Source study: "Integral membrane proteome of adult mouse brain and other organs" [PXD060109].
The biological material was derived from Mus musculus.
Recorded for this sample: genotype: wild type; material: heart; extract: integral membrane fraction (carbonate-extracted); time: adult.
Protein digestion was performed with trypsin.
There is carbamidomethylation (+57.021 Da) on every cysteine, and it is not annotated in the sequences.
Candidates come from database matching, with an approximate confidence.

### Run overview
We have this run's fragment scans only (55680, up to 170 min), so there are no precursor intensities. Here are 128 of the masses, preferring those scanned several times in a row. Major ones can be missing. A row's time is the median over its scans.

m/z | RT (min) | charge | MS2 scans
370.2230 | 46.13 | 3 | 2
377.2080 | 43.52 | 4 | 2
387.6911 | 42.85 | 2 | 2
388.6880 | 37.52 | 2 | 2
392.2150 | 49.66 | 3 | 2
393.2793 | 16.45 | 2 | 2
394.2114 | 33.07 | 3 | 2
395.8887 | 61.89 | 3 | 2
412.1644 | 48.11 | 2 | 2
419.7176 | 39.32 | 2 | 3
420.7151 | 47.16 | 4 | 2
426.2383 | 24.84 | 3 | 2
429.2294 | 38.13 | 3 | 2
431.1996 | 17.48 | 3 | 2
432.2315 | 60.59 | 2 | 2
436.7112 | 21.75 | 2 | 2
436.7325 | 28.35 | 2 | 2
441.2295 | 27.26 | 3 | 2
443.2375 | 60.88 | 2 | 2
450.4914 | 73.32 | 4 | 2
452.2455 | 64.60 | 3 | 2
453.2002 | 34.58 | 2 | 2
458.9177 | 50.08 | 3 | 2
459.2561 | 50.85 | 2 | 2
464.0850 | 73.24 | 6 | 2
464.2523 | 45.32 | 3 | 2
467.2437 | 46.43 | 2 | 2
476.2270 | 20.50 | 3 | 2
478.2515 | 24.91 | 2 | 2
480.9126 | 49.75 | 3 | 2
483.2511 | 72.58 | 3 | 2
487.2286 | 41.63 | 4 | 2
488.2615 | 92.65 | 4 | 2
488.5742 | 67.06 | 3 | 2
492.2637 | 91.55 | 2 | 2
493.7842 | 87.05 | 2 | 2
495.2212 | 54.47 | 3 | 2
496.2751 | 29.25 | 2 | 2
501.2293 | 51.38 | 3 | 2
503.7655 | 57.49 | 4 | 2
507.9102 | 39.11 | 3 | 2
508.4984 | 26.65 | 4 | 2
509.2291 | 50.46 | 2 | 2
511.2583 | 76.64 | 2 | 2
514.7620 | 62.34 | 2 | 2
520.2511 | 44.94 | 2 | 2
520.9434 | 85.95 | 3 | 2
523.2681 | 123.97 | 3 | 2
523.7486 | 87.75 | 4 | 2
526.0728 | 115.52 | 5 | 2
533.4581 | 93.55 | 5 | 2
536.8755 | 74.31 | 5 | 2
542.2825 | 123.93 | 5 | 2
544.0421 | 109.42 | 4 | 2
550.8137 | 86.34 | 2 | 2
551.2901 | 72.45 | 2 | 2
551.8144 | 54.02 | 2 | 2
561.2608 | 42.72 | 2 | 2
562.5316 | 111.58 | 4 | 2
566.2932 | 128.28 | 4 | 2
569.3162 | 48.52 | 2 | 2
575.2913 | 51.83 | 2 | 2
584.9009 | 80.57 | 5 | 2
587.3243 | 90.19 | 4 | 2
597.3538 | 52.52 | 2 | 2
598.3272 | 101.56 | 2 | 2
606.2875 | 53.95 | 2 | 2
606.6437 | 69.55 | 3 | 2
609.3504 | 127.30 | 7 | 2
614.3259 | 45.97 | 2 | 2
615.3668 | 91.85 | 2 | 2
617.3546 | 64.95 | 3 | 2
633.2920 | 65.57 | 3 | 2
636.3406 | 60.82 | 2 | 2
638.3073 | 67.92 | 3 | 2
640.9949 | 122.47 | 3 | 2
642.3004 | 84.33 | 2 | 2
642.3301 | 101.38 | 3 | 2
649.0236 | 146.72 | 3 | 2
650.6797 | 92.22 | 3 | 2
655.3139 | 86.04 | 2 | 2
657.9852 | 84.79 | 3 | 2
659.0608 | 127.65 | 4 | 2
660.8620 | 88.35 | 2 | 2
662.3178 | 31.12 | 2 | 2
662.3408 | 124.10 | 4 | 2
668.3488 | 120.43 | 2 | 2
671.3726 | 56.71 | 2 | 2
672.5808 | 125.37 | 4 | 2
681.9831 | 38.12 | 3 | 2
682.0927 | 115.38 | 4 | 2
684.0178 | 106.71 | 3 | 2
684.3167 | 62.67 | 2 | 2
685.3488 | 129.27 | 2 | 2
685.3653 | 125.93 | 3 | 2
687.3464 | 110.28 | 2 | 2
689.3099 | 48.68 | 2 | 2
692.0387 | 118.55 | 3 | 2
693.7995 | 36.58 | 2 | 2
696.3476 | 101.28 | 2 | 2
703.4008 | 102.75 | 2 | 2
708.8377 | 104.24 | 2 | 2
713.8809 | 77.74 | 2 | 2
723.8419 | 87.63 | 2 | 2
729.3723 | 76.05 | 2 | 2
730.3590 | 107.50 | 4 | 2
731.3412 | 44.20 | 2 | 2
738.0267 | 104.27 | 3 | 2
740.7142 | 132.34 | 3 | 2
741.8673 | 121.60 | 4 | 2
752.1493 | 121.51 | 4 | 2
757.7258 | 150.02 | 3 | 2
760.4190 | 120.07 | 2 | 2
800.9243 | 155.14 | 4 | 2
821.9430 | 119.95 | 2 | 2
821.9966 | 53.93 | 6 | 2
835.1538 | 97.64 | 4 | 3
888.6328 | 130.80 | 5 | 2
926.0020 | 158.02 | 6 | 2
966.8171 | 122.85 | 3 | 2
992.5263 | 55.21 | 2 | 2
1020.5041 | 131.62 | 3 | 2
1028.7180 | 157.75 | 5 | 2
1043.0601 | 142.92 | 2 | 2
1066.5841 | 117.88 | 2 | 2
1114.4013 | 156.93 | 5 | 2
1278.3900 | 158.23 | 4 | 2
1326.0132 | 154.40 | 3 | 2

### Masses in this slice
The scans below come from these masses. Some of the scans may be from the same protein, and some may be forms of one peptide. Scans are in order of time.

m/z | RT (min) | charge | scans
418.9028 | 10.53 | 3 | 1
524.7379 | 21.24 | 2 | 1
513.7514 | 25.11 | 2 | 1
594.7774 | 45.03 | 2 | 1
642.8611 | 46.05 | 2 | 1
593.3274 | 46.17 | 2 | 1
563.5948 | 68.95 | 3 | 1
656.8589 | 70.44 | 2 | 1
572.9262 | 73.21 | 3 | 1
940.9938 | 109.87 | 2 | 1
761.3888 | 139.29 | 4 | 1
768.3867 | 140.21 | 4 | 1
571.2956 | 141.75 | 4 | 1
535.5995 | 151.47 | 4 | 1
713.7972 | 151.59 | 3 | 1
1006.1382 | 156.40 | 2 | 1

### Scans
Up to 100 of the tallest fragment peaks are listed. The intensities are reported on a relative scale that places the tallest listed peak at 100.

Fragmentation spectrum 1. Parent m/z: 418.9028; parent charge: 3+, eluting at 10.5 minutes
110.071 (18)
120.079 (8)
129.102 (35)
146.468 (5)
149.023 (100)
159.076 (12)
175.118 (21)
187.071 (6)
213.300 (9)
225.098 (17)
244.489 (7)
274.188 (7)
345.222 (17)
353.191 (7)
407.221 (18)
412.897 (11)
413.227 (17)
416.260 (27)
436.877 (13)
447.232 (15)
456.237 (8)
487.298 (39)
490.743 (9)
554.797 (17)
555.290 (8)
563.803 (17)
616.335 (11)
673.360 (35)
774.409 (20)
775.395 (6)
Fragment assignments:
y(1) 175.118
y(2) 274.188
y(3) 345.222
y(4) 416.260
y(5) 487.298
y(6) 616.335
y(7) 673.360
y(8) 774.409
y(9)^2 456.237
y(11)^2 563.803
b(2)^2 129.102
y(10)-H2O^2 490.743
y(11)-H2O^2 554.797
y(11)-NH3^2 555.290
b(9)-NH3^2 447.232
prec-H2O^3 412.897
prec-NH3^3 413.227
internal TG 159.076
internal GE 187.071
internal SH 225.098
internal KSH 353.191
imm H 110.071
Possible sequences: {"KKSHTGEAAAVR": "99%"}
Protein: Bcl-2-like protein 13 (Bcl2l13, P59017)

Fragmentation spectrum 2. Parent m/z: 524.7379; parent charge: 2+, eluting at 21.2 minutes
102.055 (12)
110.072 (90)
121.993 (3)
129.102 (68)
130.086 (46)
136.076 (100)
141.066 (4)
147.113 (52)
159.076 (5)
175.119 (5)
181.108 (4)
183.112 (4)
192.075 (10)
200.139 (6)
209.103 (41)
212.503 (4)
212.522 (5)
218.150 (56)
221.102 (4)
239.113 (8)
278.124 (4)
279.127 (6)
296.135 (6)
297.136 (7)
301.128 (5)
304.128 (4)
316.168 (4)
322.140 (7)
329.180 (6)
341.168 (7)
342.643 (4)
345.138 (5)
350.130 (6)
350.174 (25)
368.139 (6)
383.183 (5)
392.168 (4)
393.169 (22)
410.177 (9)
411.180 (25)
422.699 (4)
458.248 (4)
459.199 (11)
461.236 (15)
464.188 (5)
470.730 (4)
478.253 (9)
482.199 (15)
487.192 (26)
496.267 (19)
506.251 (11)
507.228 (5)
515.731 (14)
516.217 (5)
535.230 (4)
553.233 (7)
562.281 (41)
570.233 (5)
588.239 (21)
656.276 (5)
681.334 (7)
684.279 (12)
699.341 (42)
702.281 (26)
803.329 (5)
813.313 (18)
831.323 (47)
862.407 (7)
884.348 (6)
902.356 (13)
Fragment assignments: none made
Possible sequences: no peptide assigned

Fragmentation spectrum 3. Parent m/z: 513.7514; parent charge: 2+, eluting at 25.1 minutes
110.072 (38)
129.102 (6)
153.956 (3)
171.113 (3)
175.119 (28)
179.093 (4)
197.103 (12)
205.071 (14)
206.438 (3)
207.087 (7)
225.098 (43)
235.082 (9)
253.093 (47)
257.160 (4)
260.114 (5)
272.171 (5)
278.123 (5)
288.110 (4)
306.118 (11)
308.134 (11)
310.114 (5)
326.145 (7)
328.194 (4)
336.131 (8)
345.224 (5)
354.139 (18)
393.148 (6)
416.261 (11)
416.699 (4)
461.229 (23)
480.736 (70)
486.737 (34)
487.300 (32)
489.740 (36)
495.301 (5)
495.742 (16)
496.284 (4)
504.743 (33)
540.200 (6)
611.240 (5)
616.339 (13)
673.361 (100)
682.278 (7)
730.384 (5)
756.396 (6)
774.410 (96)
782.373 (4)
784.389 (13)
Relative to scan 1, this peptide measures about 228.20 Da lighter. Recurring here: that scan's y(1), y(3), y(4), y(5), y(6), y(7) and y(8).
Fragment assignments:
y(1) 175.119
y(3) 345.224
y(4) 416.261
y(5) 487.300
y(6) 616.339
y(7) 673.361
y(8) 774.410
b(2) 253.093
b(3) 354.139
b(5) 540.200
b(6) 611.240
b(7) 682.278
y(2)-NH3 257.160
y(3)-NH3 328.194
y(8)-H2O 756.396
b(2)-H2O 235.082
b(3)-H2O 336.131
b(4)-H2O 393.148
a(2) 225.098
a(3) 326.145
prec-H2O^2 504.743
internal AV 171.113
imm H 110.072
Possible sequences: {"(fo)-SHTGEAAAVR": "60%", "S(fo)HTGEAAAVR": "25%"}
Protein: Bcl-2-like protein 13 (Bcl2l13, P59017)

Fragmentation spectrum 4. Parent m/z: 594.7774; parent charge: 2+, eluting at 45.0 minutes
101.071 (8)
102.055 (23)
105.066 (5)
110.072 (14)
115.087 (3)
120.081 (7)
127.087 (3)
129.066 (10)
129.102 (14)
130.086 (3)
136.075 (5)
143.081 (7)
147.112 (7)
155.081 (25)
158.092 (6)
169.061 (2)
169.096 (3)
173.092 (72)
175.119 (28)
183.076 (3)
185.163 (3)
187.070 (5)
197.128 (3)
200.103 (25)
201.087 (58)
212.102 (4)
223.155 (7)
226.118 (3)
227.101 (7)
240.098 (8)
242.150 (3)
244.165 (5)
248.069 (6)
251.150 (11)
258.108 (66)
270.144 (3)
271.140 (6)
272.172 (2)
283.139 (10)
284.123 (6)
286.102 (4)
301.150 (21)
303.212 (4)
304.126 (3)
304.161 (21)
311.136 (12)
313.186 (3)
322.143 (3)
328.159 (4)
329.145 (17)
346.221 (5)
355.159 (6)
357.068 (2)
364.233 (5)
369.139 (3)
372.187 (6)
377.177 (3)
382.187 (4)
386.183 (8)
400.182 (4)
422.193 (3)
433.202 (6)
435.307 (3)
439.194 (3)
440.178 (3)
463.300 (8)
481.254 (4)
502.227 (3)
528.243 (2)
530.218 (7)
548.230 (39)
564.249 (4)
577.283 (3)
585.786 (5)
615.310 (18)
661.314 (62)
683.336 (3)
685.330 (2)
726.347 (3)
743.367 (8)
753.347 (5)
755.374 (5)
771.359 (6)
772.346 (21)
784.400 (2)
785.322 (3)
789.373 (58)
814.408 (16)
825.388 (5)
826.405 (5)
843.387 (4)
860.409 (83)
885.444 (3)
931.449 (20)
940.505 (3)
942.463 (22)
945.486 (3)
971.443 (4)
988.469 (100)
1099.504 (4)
Fragment assignments:
y(1) 175.119
y(2) 304.161
y(3) 433.202
y(4) 548.230
y(5) 661.314
y(6) 789.373
y(7) 860.409
y(8) 931.449
y(9) 988.469
b(2) 201.087
b(3) 258.108
b(4) 329.145
b(5) 400.182
b(6) 528.243
y(1)-NH3 158.092
y(4)-H2O 530.218
y(6)-H2O 771.359
y(6)-NH3 772.346
y(6)-H2O^2 386.183
y(7)-NH3 843.387
y(7)-NH3^2 422.193
y(9)-NH3 971.443
y(10)-H2O 1099.504
b(2)-H2O 183.076
b(3)-H2O 240.098
b(4)-H2O 311.136
a(2) 173.092
a(4) 301.150
a(5) 372.187
internal AA-CO 115.087
internal GA 129.066
internal AA 143.081
internal EG-H2O 169.061
internal EG 187.070
internal AQ 200.103
internal QL 242.150
internal AAQ 271.140
internal AQL 313.186
internal GAAQ 328.159
imm Q 101.071
imm E 102.055
Possible sequences: {"AEGAAQLS(fo)EER": "90%"}
Protein: Bcl-2-like protein 13 (Bcl2l13, P59017)

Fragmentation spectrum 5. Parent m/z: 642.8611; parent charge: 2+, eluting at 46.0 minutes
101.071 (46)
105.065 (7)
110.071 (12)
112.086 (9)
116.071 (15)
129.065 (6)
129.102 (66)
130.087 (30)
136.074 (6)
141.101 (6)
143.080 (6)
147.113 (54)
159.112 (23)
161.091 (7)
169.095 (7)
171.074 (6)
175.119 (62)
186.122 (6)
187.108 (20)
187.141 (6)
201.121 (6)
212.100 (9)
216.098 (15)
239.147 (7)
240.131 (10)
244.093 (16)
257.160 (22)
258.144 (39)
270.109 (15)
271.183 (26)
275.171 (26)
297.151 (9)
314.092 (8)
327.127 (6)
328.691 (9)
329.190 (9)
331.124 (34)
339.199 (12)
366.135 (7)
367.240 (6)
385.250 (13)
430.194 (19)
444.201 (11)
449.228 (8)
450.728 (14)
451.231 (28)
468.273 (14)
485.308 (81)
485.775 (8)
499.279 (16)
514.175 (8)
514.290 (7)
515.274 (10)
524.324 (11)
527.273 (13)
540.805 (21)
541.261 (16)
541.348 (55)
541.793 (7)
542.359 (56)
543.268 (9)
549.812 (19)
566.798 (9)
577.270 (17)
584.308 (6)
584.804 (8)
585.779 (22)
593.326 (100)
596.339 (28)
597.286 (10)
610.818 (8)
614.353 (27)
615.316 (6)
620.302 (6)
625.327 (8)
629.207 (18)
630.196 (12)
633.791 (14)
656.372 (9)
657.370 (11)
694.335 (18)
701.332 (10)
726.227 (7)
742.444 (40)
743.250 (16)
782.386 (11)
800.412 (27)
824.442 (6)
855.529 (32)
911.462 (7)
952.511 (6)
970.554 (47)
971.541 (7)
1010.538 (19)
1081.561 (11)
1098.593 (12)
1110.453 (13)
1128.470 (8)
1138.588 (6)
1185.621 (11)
Fragment assignments:
y(1) 147.113
y(2) 275.171
y(4) 485.308
y(5) 614.353
y(6) 742.444
y(7) 855.529
y(8) 970.554
y(8)^2 485.775
y(9)^2 549.812
y(10)^2 593.326
b(2) 187.108
b(4) 430.194
b(7) 800.412
y(1)-H2O 129.102
y(1)-NH3 130.087
y(2)-H2O 257.160
y(2)-NH3 258.144
y(5)-H2O 596.339
y(9)-H2O^2 540.805
b(2)-H2O 169.095
b(3)-H2O 297.151
a(2) 159.112
internal SQ 216.098
internal QD 244.093
internal SQD 331.124
imm Q 101.071
Possible sequences: {"VSQDLKEPLQK": "99%"}
Protein: Bcl-2-like protein 13 (Bcl2l13, P59017)

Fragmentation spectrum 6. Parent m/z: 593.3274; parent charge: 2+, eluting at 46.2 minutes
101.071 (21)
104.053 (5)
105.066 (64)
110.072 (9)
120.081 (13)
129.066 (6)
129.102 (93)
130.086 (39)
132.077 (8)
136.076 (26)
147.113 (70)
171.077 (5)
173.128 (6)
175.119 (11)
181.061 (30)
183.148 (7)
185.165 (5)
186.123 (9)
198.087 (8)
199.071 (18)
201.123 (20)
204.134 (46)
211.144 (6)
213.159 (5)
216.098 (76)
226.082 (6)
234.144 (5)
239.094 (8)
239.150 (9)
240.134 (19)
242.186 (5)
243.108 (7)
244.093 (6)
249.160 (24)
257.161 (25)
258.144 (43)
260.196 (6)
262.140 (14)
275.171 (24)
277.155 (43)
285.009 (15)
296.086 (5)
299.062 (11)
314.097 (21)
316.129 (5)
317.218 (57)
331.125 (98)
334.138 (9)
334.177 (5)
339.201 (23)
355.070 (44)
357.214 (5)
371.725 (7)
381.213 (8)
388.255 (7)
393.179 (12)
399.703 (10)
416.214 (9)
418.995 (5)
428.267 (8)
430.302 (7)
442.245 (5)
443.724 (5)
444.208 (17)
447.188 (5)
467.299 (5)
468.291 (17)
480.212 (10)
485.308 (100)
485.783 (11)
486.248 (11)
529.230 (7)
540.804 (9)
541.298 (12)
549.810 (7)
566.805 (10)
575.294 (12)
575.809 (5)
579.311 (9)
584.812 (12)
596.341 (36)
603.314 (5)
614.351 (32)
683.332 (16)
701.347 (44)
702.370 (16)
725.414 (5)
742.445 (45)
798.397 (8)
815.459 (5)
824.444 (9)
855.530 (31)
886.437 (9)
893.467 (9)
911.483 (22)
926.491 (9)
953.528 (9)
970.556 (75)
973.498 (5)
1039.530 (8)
Against scan 5, the neutral mass is about 99.07 Da lighter. Shared peaks include scan 5's y(2), y(4), y(5), y(6), y(7), y(8), y(8)^2 and y(9)^2. Moved by the same mass: scan 5's b(4) to 331.125 (b(3) here), b(7) to 701.347 (b(6) here).
Fragment assignments:
y(1) 147.113
y(2) 275.171
y(3) 388.255
y(4) 485.308
y(5) 614.351
y(6) 742.445
y(6)^2 371.725
y(7) 855.530
y(7)^2 428.267
y(8) 970.556
y(8)^2 485.783
y(9)^2 549.810
b(2) 216.098
b(3) 331.125
b(4) 444.208
b(6) 701.347
b(7) 798.397
b(7)^2 399.703
b(8) 911.483
y(1)-H2O 129.102
y(1)-NH3 130.086
y(2)-H2O 257.161
y(2)-NH3 258.144
y(4)-H2O 467.299
y(5)-H2O 596.341
y(6)-NH3 725.414
y(8)-NH3 953.528
y(9)-H2O^2 540.804
y(9)-NH3^2 541.298
b(2)-H2O 198.087
b(2)-NH3 199.071
b(3)-NH3 314.097
b(6)-H2O 683.332
b(8)-H2O 893.467
a(4) 416.214
prec-NH3^2 584.812
internal PL-CO 183.148
internal PL 211.144
internal LK 242.186
internal QD 244.093
internal PLQ 339.201
internal DLK 357.214
imm Q 101.071
Possible sequences: {"SQDLKEPLQK": "99%"}
Protein: Bcl-2-like protein 13 (Bcl2l13, P59017)

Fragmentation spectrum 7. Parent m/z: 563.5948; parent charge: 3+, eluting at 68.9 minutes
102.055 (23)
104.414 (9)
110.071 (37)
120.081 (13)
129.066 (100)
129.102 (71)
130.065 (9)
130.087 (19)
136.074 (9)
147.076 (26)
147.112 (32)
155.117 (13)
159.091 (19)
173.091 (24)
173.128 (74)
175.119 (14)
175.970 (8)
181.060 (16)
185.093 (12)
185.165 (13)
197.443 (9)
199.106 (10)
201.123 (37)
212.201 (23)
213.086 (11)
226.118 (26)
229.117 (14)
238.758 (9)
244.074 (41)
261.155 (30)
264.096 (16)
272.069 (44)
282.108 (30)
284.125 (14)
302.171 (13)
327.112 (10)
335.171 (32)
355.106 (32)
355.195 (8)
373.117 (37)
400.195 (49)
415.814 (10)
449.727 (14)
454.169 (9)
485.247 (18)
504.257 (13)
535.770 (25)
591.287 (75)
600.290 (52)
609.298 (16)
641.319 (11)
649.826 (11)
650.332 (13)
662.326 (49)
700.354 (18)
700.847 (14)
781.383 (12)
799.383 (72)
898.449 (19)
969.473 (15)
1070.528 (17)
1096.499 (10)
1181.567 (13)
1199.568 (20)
Fragment assignments:
y(1) 147.112
y(2) 261.155
y(4) 504.257
y(5) 591.287
y(6) 662.326
y(7) 799.383
y(7)^2 400.195
y(8) 898.449
y(8)^2 449.727
y(9) 969.473
y(9)^2 485.247
y(10) 1070.528
y(10)^2 535.770
y(11) 1199.568
y(11)^2 600.290
y(12)^2 649.826
y(13)^2 700.354
y(1)-H2O 129.102
y(1)-NH3 130.087
y(7)-H2O 781.383
y(11)-H2O 1181.567
y(12)-NH3^2 641.319
b(2)-H2O 272.069
b(3)-H2O 373.117
a(1) 102.055
internal TA 173.091
internal TV-CO 173.128
internal TV 201.123
internal VE 229.117
imm H 110.071
imm W 159.091
y(12)^2 iso1 650.332
Possible sequences: {"ECTVETAVHASGWNK": "99%"}
Protein: Bcl-2-like protein 13 (Bcl2l13, P59017)

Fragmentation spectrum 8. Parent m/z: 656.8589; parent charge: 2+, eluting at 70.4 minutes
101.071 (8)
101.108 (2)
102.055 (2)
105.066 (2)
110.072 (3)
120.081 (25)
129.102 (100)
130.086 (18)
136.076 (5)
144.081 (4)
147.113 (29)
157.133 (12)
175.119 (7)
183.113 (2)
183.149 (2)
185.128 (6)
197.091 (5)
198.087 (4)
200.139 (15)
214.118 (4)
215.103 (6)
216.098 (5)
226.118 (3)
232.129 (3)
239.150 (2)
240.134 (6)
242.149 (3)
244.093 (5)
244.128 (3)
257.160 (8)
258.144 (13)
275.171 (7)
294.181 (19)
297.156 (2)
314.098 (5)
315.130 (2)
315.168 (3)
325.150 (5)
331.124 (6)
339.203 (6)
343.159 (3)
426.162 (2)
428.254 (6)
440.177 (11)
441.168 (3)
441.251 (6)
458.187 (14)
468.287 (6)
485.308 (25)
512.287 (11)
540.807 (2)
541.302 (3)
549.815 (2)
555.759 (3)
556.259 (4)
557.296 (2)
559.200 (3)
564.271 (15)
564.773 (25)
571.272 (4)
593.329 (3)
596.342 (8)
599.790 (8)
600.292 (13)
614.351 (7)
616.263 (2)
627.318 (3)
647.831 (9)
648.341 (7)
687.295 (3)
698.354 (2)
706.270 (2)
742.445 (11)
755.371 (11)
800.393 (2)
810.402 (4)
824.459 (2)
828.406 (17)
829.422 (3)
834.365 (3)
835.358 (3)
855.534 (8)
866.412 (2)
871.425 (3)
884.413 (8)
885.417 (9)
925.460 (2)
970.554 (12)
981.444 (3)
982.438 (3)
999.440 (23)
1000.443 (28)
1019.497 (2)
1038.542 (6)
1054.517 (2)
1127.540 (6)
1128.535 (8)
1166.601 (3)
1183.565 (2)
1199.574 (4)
Compared with scan 5, the neutral mass is about 28.00 Da heavier. The peaks in common include scan 5's y(2), y(4), y(5), y(6), y(7), y(8), y(9)^2 and y(10)^2. Shifted by that mass: scan 5's b(2) to 215.103, b(4) to 458.187, b(7) to 828.406.
Fragment assignments:
y(1) 147.113
y(2) 275.171
y(4) 485.308
y(5) 614.351
y(6) 742.445
y(7) 855.534
y(8) 970.554
y(9)^2 549.815
y(10)^2 593.329
b(2) 215.103
b(3) 343.159
b(4) 458.187
b(5) 571.272
b(7) 828.406
b(8) 925.460
b(9) 1038.542
b(10) 1166.601
y(1)-H2O 129.102
y(1)-NH3 130.086
y(2)-H2O 257.160
y(2)-NH3 258.144
y(4)-NH3 468.287
y(5)-H2O 596.342
y(9)-H2O^2 540.807
y(9)-NH3^2 541.302
b(2)-H2O 197.091
b(3)-H2O 325.150
b(4)-H2O 440.177
b(7)-H2O 810.402
a(3) 315.168
prec-NH3^2 648.341
internal SQD 331.124
internal PLQ 339.203
imm Q 101.071
imm K 101.108
imm E 102.055
Possible sequences: {"(fo)-VSQDLKEPLQK": "85%"}
Protein: Bcl-2-like protein 13 (Bcl2l13, P59017)

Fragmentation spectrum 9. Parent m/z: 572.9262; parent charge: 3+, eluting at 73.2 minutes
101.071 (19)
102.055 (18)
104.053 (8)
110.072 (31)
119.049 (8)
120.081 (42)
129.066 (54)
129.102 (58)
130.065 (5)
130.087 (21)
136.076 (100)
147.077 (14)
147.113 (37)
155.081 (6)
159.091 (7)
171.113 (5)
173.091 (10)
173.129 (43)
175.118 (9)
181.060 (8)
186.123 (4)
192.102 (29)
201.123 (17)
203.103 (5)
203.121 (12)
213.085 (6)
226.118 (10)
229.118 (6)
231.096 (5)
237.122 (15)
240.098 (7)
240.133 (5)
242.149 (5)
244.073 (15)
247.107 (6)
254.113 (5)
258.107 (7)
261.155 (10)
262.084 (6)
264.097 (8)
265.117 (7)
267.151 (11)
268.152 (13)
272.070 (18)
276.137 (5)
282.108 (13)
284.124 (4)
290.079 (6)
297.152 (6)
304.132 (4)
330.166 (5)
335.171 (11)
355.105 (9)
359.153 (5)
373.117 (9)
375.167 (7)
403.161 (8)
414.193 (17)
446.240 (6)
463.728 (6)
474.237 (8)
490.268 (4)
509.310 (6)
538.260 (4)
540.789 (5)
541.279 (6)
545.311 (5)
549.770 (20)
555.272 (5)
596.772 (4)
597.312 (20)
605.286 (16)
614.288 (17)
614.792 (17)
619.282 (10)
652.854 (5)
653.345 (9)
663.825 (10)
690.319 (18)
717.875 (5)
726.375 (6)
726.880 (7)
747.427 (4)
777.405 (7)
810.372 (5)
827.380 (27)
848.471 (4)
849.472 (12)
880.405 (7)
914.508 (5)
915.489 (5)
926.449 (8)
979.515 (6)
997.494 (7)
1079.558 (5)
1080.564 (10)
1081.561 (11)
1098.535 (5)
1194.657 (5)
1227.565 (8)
Relative to scan 7, this peptide measures about 27.99 Da heavier. Shared peaks include that scan's y(1) and y(2). Moved by the same mass, divided by the ion's charge: that scan's y(5) to 619.282, y(6) to 690.319, y(7) to 827.380, y(7)^2 to 414.193, y(8) to 926.449.
Fragment assignments:
y(1) 147.113
y(2) 261.155
y(5) 619.282
y(6) 690.319
y(7) 827.380
y(7)^2 414.193
y(8) 926.449
y(8)^2 463.728
y(9) 997.494
y(10) 1098.535
y(10)^2 549.770
y(11) 1227.565
y(11)^2 614.288
y(12)^2 663.825
b(2) 290.079
y(1)-H2O 129.102
y(1)-NH3 130.087
y(11)-H2O^2 605.286
b(2)-H2O 272.070
b(3)-H2O 373.117
a(1) 102.055
a(2) 262.084
internal TVE 330.166
imm H 110.072
imm W 159.091
y(11)^2 iso1 614.792
Possible sequences: {"ECTVETAVHAS(fo)GWNK": "85%"}
Protein: Bcl-2-like protein 13 (Bcl2l13, P59017)

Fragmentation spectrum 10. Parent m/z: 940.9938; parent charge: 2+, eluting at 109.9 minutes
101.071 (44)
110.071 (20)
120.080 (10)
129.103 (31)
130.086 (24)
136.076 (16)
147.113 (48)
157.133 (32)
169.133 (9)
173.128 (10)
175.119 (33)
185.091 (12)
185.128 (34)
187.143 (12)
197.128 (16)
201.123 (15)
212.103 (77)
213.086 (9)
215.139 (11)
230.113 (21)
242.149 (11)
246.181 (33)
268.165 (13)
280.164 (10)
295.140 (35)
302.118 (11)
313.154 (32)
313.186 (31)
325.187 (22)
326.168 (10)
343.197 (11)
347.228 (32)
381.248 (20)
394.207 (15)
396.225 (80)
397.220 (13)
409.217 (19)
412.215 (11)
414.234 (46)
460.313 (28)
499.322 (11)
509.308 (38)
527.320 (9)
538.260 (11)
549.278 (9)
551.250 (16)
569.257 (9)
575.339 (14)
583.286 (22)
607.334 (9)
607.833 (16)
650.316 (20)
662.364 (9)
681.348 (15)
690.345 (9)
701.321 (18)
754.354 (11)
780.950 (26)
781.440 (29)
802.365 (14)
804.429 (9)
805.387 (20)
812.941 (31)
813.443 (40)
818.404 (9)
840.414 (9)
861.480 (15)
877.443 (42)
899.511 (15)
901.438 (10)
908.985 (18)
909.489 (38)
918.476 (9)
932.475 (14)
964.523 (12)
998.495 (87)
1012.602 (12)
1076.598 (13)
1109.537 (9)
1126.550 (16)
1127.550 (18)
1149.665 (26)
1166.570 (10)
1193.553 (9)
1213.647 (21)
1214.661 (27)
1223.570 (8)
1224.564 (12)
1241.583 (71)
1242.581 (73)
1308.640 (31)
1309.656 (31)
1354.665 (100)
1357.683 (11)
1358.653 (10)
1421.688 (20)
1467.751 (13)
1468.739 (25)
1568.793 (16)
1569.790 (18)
Fragment assignments:
y(1) 175.119
y(3) 409.217
y(4) 538.260
y(5) 701.321
y(6) 802.365
y(7) 901.438
y(8) 998.495
y(9) 1126.550
y(10) 1241.583
y(11) 1354.665
y(12) 1467.751
y(13) 1568.793
b(2) 185.128
b(3) 313.186
b(4) 414.234
b(5) 527.320
y(9)-NH3 1109.537
y(10)-H2O 1223.570
y(10)-NH3 1224.564
y(14)-NH3^2 840.414
b(4)-H2O 396.225
b(5)-H2O 509.308
a(2) 157.133
a(5) 499.322
prec-NH3^2 932.475
internal QPV 325.187
internal LQT 343.197
imm Q 101.071
imm Y 136.076
y(9) iso1 1127.550
y(10) iso1 1242.581
y(13) iso1 1569.790
Possible sequences: {"ALQTILS(fo)QPVTYEAYR": "90%"}
Protein: Bcl-2-like protein 13 (Bcl2l13, P59017)

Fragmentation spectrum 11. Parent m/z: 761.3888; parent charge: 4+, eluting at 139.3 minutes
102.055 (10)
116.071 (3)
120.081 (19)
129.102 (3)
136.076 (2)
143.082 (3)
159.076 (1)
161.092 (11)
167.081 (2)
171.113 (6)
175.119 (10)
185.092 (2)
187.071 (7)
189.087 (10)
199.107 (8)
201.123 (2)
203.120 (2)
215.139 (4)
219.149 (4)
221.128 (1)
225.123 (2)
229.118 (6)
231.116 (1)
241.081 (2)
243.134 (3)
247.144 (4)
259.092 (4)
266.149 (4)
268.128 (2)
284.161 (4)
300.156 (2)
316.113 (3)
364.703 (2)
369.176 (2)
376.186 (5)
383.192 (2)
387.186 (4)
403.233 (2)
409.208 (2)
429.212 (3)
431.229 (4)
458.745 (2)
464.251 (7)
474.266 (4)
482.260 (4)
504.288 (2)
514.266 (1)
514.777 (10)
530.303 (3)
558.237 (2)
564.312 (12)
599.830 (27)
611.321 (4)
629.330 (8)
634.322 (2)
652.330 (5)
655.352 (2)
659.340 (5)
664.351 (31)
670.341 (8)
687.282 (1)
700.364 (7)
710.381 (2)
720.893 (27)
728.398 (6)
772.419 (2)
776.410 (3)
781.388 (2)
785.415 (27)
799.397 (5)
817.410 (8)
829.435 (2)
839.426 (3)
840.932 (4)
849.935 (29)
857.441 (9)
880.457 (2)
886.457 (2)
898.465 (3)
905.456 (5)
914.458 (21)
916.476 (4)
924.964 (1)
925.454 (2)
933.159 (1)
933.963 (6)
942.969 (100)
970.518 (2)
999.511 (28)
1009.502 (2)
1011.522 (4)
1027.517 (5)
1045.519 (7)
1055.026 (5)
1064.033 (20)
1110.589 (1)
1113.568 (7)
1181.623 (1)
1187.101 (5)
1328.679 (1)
Fragment assignments:
y(1) 175.119
y(3) 403.233
y(4) 474.266
y(6) 700.364
y(8)^2 464.251
y(9)^2 514.777
y(10)^2 564.312
y(11)^2 599.830
y(12)^2 664.351
y(13)^2 720.893
y(14)^2 785.415
y(15)^2 849.935
y(16)^2 914.458
y(17)^2 942.969
y(18)^2 999.511
y(19)^2 1064.033
y(20)^2 1113.568
y(21)^2 1187.101
y(24)^2 1328.679
b(2) 189.087
b(4) 387.186
b(7) 670.341
b(8) 817.410
b(9) 916.476
b(10) 1045.519
y(9)-NH3 1011.522
y(10)-NH3 1110.589
y(11)-NH3 1181.623
y(12)-H2O^2 655.352
y(14)-H2O^2 776.410
y(15)-H2O^2 840.932
y(16)-H2O^2 905.456
y(17)-H2O^2 933.963
y(19)-H2O^2 1055.026
b(3)-H2O 268.128
b(4)-H2O 369.176
b(7)-H2O 652.330
b(8)-H2O 799.397
b(9)-H2O 898.465
b(10)-H2O 1027.517
a(2) 161.092
internal GE-CO 159.076
internal SP-H2O 167.081
internal LG 171.113
internal SP 185.092
internal GE 187.071
internal PT 199.107
internal VT 201.123
internal EL-CO 215.139
internal VF-CO 219.149
internal EL-H2O 225.123
internal VE 229.118
internal EE-H2O 241.081
internal EL 243.134
internal VF 247.144
internal EE 259.092
internal PSV-H2O 266.149
internal PSV 284.161
internal ELG 300.156
internal GEE 316.113
internal FVE 376.186
internal SPTP 383.192
internal PSVF 431.229
internal PTPSV 482.260
internal PTPSVF 629.330
internal PSVFVE 659.340
imm E 102.055
imm F 120.081
Possible sequences: {"TSPTPSVFVELGEEELEAVTARPEAVER": "99%"}
Protein: Bcl-2-like protein 13 (Bcl2l13, P59017)

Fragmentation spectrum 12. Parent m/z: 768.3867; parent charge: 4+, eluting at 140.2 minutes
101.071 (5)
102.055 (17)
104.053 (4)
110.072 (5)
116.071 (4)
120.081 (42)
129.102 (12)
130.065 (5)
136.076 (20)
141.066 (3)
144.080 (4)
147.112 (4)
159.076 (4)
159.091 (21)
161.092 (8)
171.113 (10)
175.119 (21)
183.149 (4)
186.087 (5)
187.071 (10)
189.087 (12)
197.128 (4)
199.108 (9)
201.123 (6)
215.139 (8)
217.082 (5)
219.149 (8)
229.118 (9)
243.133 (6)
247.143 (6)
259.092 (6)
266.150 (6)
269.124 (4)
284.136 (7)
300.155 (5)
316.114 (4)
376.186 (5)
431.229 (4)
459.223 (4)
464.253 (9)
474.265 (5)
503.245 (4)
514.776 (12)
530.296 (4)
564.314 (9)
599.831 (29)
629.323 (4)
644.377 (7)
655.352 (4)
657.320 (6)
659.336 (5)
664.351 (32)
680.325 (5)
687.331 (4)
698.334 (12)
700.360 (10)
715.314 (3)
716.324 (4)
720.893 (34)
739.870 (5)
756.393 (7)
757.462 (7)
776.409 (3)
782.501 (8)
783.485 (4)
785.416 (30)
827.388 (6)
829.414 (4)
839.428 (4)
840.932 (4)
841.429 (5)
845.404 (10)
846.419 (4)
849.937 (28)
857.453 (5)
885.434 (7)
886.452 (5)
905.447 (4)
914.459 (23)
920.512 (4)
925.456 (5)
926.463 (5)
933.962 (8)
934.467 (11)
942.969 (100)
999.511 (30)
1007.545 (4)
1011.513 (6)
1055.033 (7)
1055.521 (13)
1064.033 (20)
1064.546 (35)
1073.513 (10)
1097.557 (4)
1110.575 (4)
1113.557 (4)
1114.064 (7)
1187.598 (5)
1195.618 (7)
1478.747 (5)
Fragment assignments:
y(1) 175.119
y(4) 474.265
y(6) 700.360
y(8)^2 464.253
y(9)^2 514.776
y(10)^2 564.314
y(11)^2 599.831
y(12)^2 664.351
y(13)^2 720.893
y(14)^2 785.416
y(15)^2 849.937
y(16)^2 914.459
y(17)^2 942.969
y(18)^2 999.511
y(19)^2 1064.033
y(20)^2 1113.557
b(2) 217.082
b(7) 698.334
b(8) 845.404
b(10) 1073.513
y(9)-NH3 1011.513
y(12)-H2O^2 655.352
y(14)-H2O^2 776.409
y(15)-H2O^2 840.932
y(15)-NH3^2 841.429
y(16)-H2O^2 905.447
y(17)-H2O^2 933.962
y(19)-H2O^2 1055.033
b(7)-H2O 680.325
b(8)-H2O 827.388
b(9)-H2O 926.463
a(2) 189.087
internal GE-CO 159.076
internal LG 171.113
internal GE 187.071
internal PT 199.108
internal VT 201.123
internal EL-CO 215.139
internal VF-CO 219.149
internal VE 229.118
internal EL 243.133
internal VF 247.143
internal EE 259.092
internal ELG 300.155
internal GEE 316.114
internal FVE 376.186
internal PSVF 431.229
internal PSVFV 530.296
internal PSVFVE 659.336
imm E 102.055
imm F 120.081
y(17)-H2O^2 iso1 934.467
y(20)^2 iso1 1114.064
Possible sequences: {"TS(fo)PTPSVFVELGEEELEAVTARPEAVER": "30%", "TSPTPS(fo)VFVELGEEELEAVTARPEAVER": "25%", "T(fo)SPTPSVFVELGEEELEAVTARPEAVER": "15%", "TSPT(fo)PSVFVELGEEELEAVTARPEAVER": "15%"}
Protein: Bcl-2-like protein 13 (Bcl2l13, P59017), if the peptide is right

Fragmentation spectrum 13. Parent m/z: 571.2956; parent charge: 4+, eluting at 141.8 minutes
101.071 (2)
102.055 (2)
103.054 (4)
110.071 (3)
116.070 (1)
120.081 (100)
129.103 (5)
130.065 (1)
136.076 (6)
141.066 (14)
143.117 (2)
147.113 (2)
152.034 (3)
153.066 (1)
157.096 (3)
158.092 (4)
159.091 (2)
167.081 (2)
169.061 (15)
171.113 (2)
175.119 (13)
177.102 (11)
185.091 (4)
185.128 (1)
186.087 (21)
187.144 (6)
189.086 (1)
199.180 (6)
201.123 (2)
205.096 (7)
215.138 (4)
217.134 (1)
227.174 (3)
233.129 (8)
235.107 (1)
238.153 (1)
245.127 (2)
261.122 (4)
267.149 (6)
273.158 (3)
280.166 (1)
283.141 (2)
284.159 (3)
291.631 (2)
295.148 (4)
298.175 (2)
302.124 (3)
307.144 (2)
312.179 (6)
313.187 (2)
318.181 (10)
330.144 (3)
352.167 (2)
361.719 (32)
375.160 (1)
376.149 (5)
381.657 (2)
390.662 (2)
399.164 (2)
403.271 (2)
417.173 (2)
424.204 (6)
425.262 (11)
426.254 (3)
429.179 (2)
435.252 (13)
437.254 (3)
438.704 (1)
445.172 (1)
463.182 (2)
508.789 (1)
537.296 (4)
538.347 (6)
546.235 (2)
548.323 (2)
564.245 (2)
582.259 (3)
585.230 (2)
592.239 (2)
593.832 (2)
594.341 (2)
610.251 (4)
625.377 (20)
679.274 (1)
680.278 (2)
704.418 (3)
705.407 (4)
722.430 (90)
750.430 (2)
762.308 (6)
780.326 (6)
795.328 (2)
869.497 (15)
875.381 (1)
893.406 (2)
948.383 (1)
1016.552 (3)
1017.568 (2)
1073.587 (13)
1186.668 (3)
Fragment assignments: none made
Possible sequences: unidentified

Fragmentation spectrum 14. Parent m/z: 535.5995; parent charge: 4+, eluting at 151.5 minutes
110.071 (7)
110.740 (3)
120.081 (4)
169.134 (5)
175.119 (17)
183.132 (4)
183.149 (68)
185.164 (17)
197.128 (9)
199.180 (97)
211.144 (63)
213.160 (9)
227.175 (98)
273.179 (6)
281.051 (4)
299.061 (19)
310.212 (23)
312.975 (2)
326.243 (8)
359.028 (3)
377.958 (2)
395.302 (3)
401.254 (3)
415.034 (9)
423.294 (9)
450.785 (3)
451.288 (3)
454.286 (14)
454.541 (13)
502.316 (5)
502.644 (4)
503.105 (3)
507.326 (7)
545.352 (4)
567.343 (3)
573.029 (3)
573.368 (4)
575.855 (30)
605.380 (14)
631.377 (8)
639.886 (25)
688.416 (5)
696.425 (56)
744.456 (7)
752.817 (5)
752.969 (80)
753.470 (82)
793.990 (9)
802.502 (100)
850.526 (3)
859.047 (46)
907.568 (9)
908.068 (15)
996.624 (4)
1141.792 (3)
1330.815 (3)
Fragment assignments:
y(1) 175.119
y(4) 545.352
y(4)^2 273.179
y(7)^2 450.785
y(8)^2 507.326
y(9)^2 575.855
y(10)^2 639.886
y(11)^2 696.425
y(12)^2 752.969
y(12)^3 502.316
y(13)^2 802.502
y(14)^2 859.047
y(14)^3 573.029
y(15)^2 907.568
y(15)^3 605.380
y(15)^4 454.286
b(2) 227.175
b(3) 326.243
b(4) 423.294
y(8)-NH3 996.624
y(9)-NH3^2 567.343
y(10)-NH3^2 631.377
y(12)-NH3^2 744.456
y(13)-NH3^2 793.990
y(14)-NH3^2 850.526
a(2) 199.180
a(4) 395.302
internal VP-CO 169.134
internal PL-CO 183.149
internal LV-CO 185.164
internal VP 197.128
internal PL 211.144
internal LV 213.160
internal LVP 310.212
imm H 110.071
y(7)^2 iso1 451.288
y(15)^4 iso1 454.541
y(14)^3 iso1 573.368
y(12)^2 iso1 753.470
y(15)^2 iso1 908.068
Possible sequences: {"LLVPLVLLQHLLLELTRR": "99%"}
Protein: Bcl-2-like protein 13 (Bcl2l13, P59017)

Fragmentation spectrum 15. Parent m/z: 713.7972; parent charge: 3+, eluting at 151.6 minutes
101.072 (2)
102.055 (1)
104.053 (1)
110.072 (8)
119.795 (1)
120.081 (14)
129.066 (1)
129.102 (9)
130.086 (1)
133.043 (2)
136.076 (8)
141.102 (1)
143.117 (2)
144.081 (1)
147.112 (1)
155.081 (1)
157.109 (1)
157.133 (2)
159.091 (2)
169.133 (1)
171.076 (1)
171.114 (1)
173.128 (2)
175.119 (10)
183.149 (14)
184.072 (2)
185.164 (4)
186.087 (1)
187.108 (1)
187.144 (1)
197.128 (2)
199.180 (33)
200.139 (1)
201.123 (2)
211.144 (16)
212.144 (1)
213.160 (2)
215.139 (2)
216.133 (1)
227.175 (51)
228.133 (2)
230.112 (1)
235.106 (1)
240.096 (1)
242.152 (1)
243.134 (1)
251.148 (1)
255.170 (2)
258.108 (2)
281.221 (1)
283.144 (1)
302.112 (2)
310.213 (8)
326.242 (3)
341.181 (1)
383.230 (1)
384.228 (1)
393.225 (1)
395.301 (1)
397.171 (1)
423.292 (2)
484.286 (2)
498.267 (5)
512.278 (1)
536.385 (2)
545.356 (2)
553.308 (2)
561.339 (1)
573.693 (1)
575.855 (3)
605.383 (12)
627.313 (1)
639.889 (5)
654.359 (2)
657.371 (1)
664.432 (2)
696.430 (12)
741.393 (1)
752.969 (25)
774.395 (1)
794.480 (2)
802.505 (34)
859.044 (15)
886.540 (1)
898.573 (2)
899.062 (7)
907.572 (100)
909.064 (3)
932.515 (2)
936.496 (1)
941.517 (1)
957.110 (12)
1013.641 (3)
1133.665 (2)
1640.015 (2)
Same neutral mass as scan 14, in a different charge state and at about the same time. The peaks in common include that scan's y(9)^2, y(10)^2, y(11)^2, y(12)^2, y(13)^2, y(14)^2, y(15)^2 and y(15)^3.
Fragment assignments:
y(1) 175.119
y(4) 545.356
y(8) 1013.641
y(9)^2 575.855
y(10)^2 639.889
y(11)^2 696.430
y(12)^2 752.969
y(13)^2 802.505
y(14)^2 859.044
y(15)^2 907.572
y(15)^3 605.383
y(16)^2 957.110
b(2) 227.175
b(3) 326.242
b(4) 423.292
b(5) 536.385
y(1)-H2O 157.109
y(5)-NH3 657.371
y(9)-NH3 1133.665
y(15)-H2O^2 898.573
y(15)-NH3^2 899.062
a(2) 199.180
a(4) 395.301
internal VP-CO 169.133
internal PL-CO 183.149
internal LV-CO 185.164
internal LT-CO 187.144
internal VP 197.128
internal PL 211.144
internal LV 213.160
internal LT 215.139
internal LQ 242.152
internal LE 243.134
internal HL 251.148
internal LVP 310.213
imm Q 101.072
imm E 102.055
imm H 110.072
Possible sequences: {"LLVPLVLLQHLLLELTRR": "99%"}
Protein: Bcl-2-like protein 13 (Bcl2l13, P59017)

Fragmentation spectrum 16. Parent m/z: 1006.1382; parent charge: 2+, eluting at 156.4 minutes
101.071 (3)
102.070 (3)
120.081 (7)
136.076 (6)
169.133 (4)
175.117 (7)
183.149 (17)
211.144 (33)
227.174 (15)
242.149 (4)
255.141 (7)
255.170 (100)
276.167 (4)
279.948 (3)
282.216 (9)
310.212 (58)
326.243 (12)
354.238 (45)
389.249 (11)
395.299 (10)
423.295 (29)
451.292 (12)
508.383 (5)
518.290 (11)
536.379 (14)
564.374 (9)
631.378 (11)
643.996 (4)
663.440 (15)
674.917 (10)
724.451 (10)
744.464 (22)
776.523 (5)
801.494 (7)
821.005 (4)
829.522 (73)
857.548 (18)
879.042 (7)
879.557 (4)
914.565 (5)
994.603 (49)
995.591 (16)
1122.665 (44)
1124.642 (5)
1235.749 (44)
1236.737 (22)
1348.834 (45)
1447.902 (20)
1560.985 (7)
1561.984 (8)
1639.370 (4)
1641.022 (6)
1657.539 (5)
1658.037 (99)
Fragment assignments:
y(1) 175.117
y(2) 276.167
y(3) 389.249
y(4) 518.290
y(5) 631.378
y(6) 744.464
y(7) 857.548
y(8) 994.603
y(9) 1122.665
y(10) 1235.749
y(11) 1348.834
y(11)^2 674.917
y(12) 1447.902
y(12)^2 724.451
y(13) 1560.985
y(14) 1658.037
y(14)^2 829.522
y(15)^2 879.042
b(2) 255.170
b(3) 354.238
b(4) 451.292
b(5) 564.374
b(6) 663.440
b(7) 776.523
y(14)-NH3 1641.022
y(14)-NH3^2 821.005
a(2) 227.174
a(3) 326.243
a(4) 423.295
a(5) 536.379
internal PL-CO 183.149
internal PL 211.144
internal LQ 242.149
internal LVP 310.212
imm Q 101.071
y(13) iso1 1561.984
Possible sequences: {"(fo)-LLVPLVLLQHLLLELTR": "85%"}
Protein: Bcl-2-like protein 13 (Bcl2l13, P59017)

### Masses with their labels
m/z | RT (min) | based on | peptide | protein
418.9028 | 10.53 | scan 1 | KKSHTGEAAAVR | Bcl2l13
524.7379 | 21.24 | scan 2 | unknown | -
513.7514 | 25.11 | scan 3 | (fo)-SHTGEAAAVR (site uncertain) | Bcl2l13
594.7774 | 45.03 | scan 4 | AEGAAQLS(fo)EER | Bcl2l13
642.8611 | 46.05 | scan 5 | VSQDLKEPLQK | Bcl2l13
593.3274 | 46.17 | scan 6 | SQDLKEPLQK | Bcl2l13
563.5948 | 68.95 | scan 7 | ECTVETAVHASGWNK | Bcl2l13
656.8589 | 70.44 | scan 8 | (fo)-VSQDLKEPLQK | Bcl2l13
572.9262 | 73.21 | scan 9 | ECTVETAVHAS(fo)GWNK | Bcl2l13
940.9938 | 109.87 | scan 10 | ALQTILS(fo)QPVTYEAYR | Bcl2l13
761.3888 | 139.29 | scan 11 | TSPTPSVFVELGEEELEAVTARPEAVER | Bcl2l13
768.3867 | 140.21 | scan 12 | TS(fo)PTPSVFVELGEEELEAVTARPEAVER (only a guess) | Bcl2l13, if the peptide is right
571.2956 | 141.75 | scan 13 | unknown | -
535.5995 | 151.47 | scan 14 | LLVPLVLLQHLLLELTRR | Bcl2l13
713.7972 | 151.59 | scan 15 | LLVPLVLLQHLLLELTRR | Bcl2l13
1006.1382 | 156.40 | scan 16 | (fo)-LLVPLVLLQHLLLELTR | Bcl2l13

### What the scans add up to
- Scans 1, 3, 4, 5, 6, 7, 8, 9, 10, 11, 14, 15 and 16: 10 peptides of Bcl-2-like protein 13 (Bcl2l13, P59017). These scans cover residues 108-167, 342-380 and 385-396 of its 434 residues. Scan 12 may belong here too.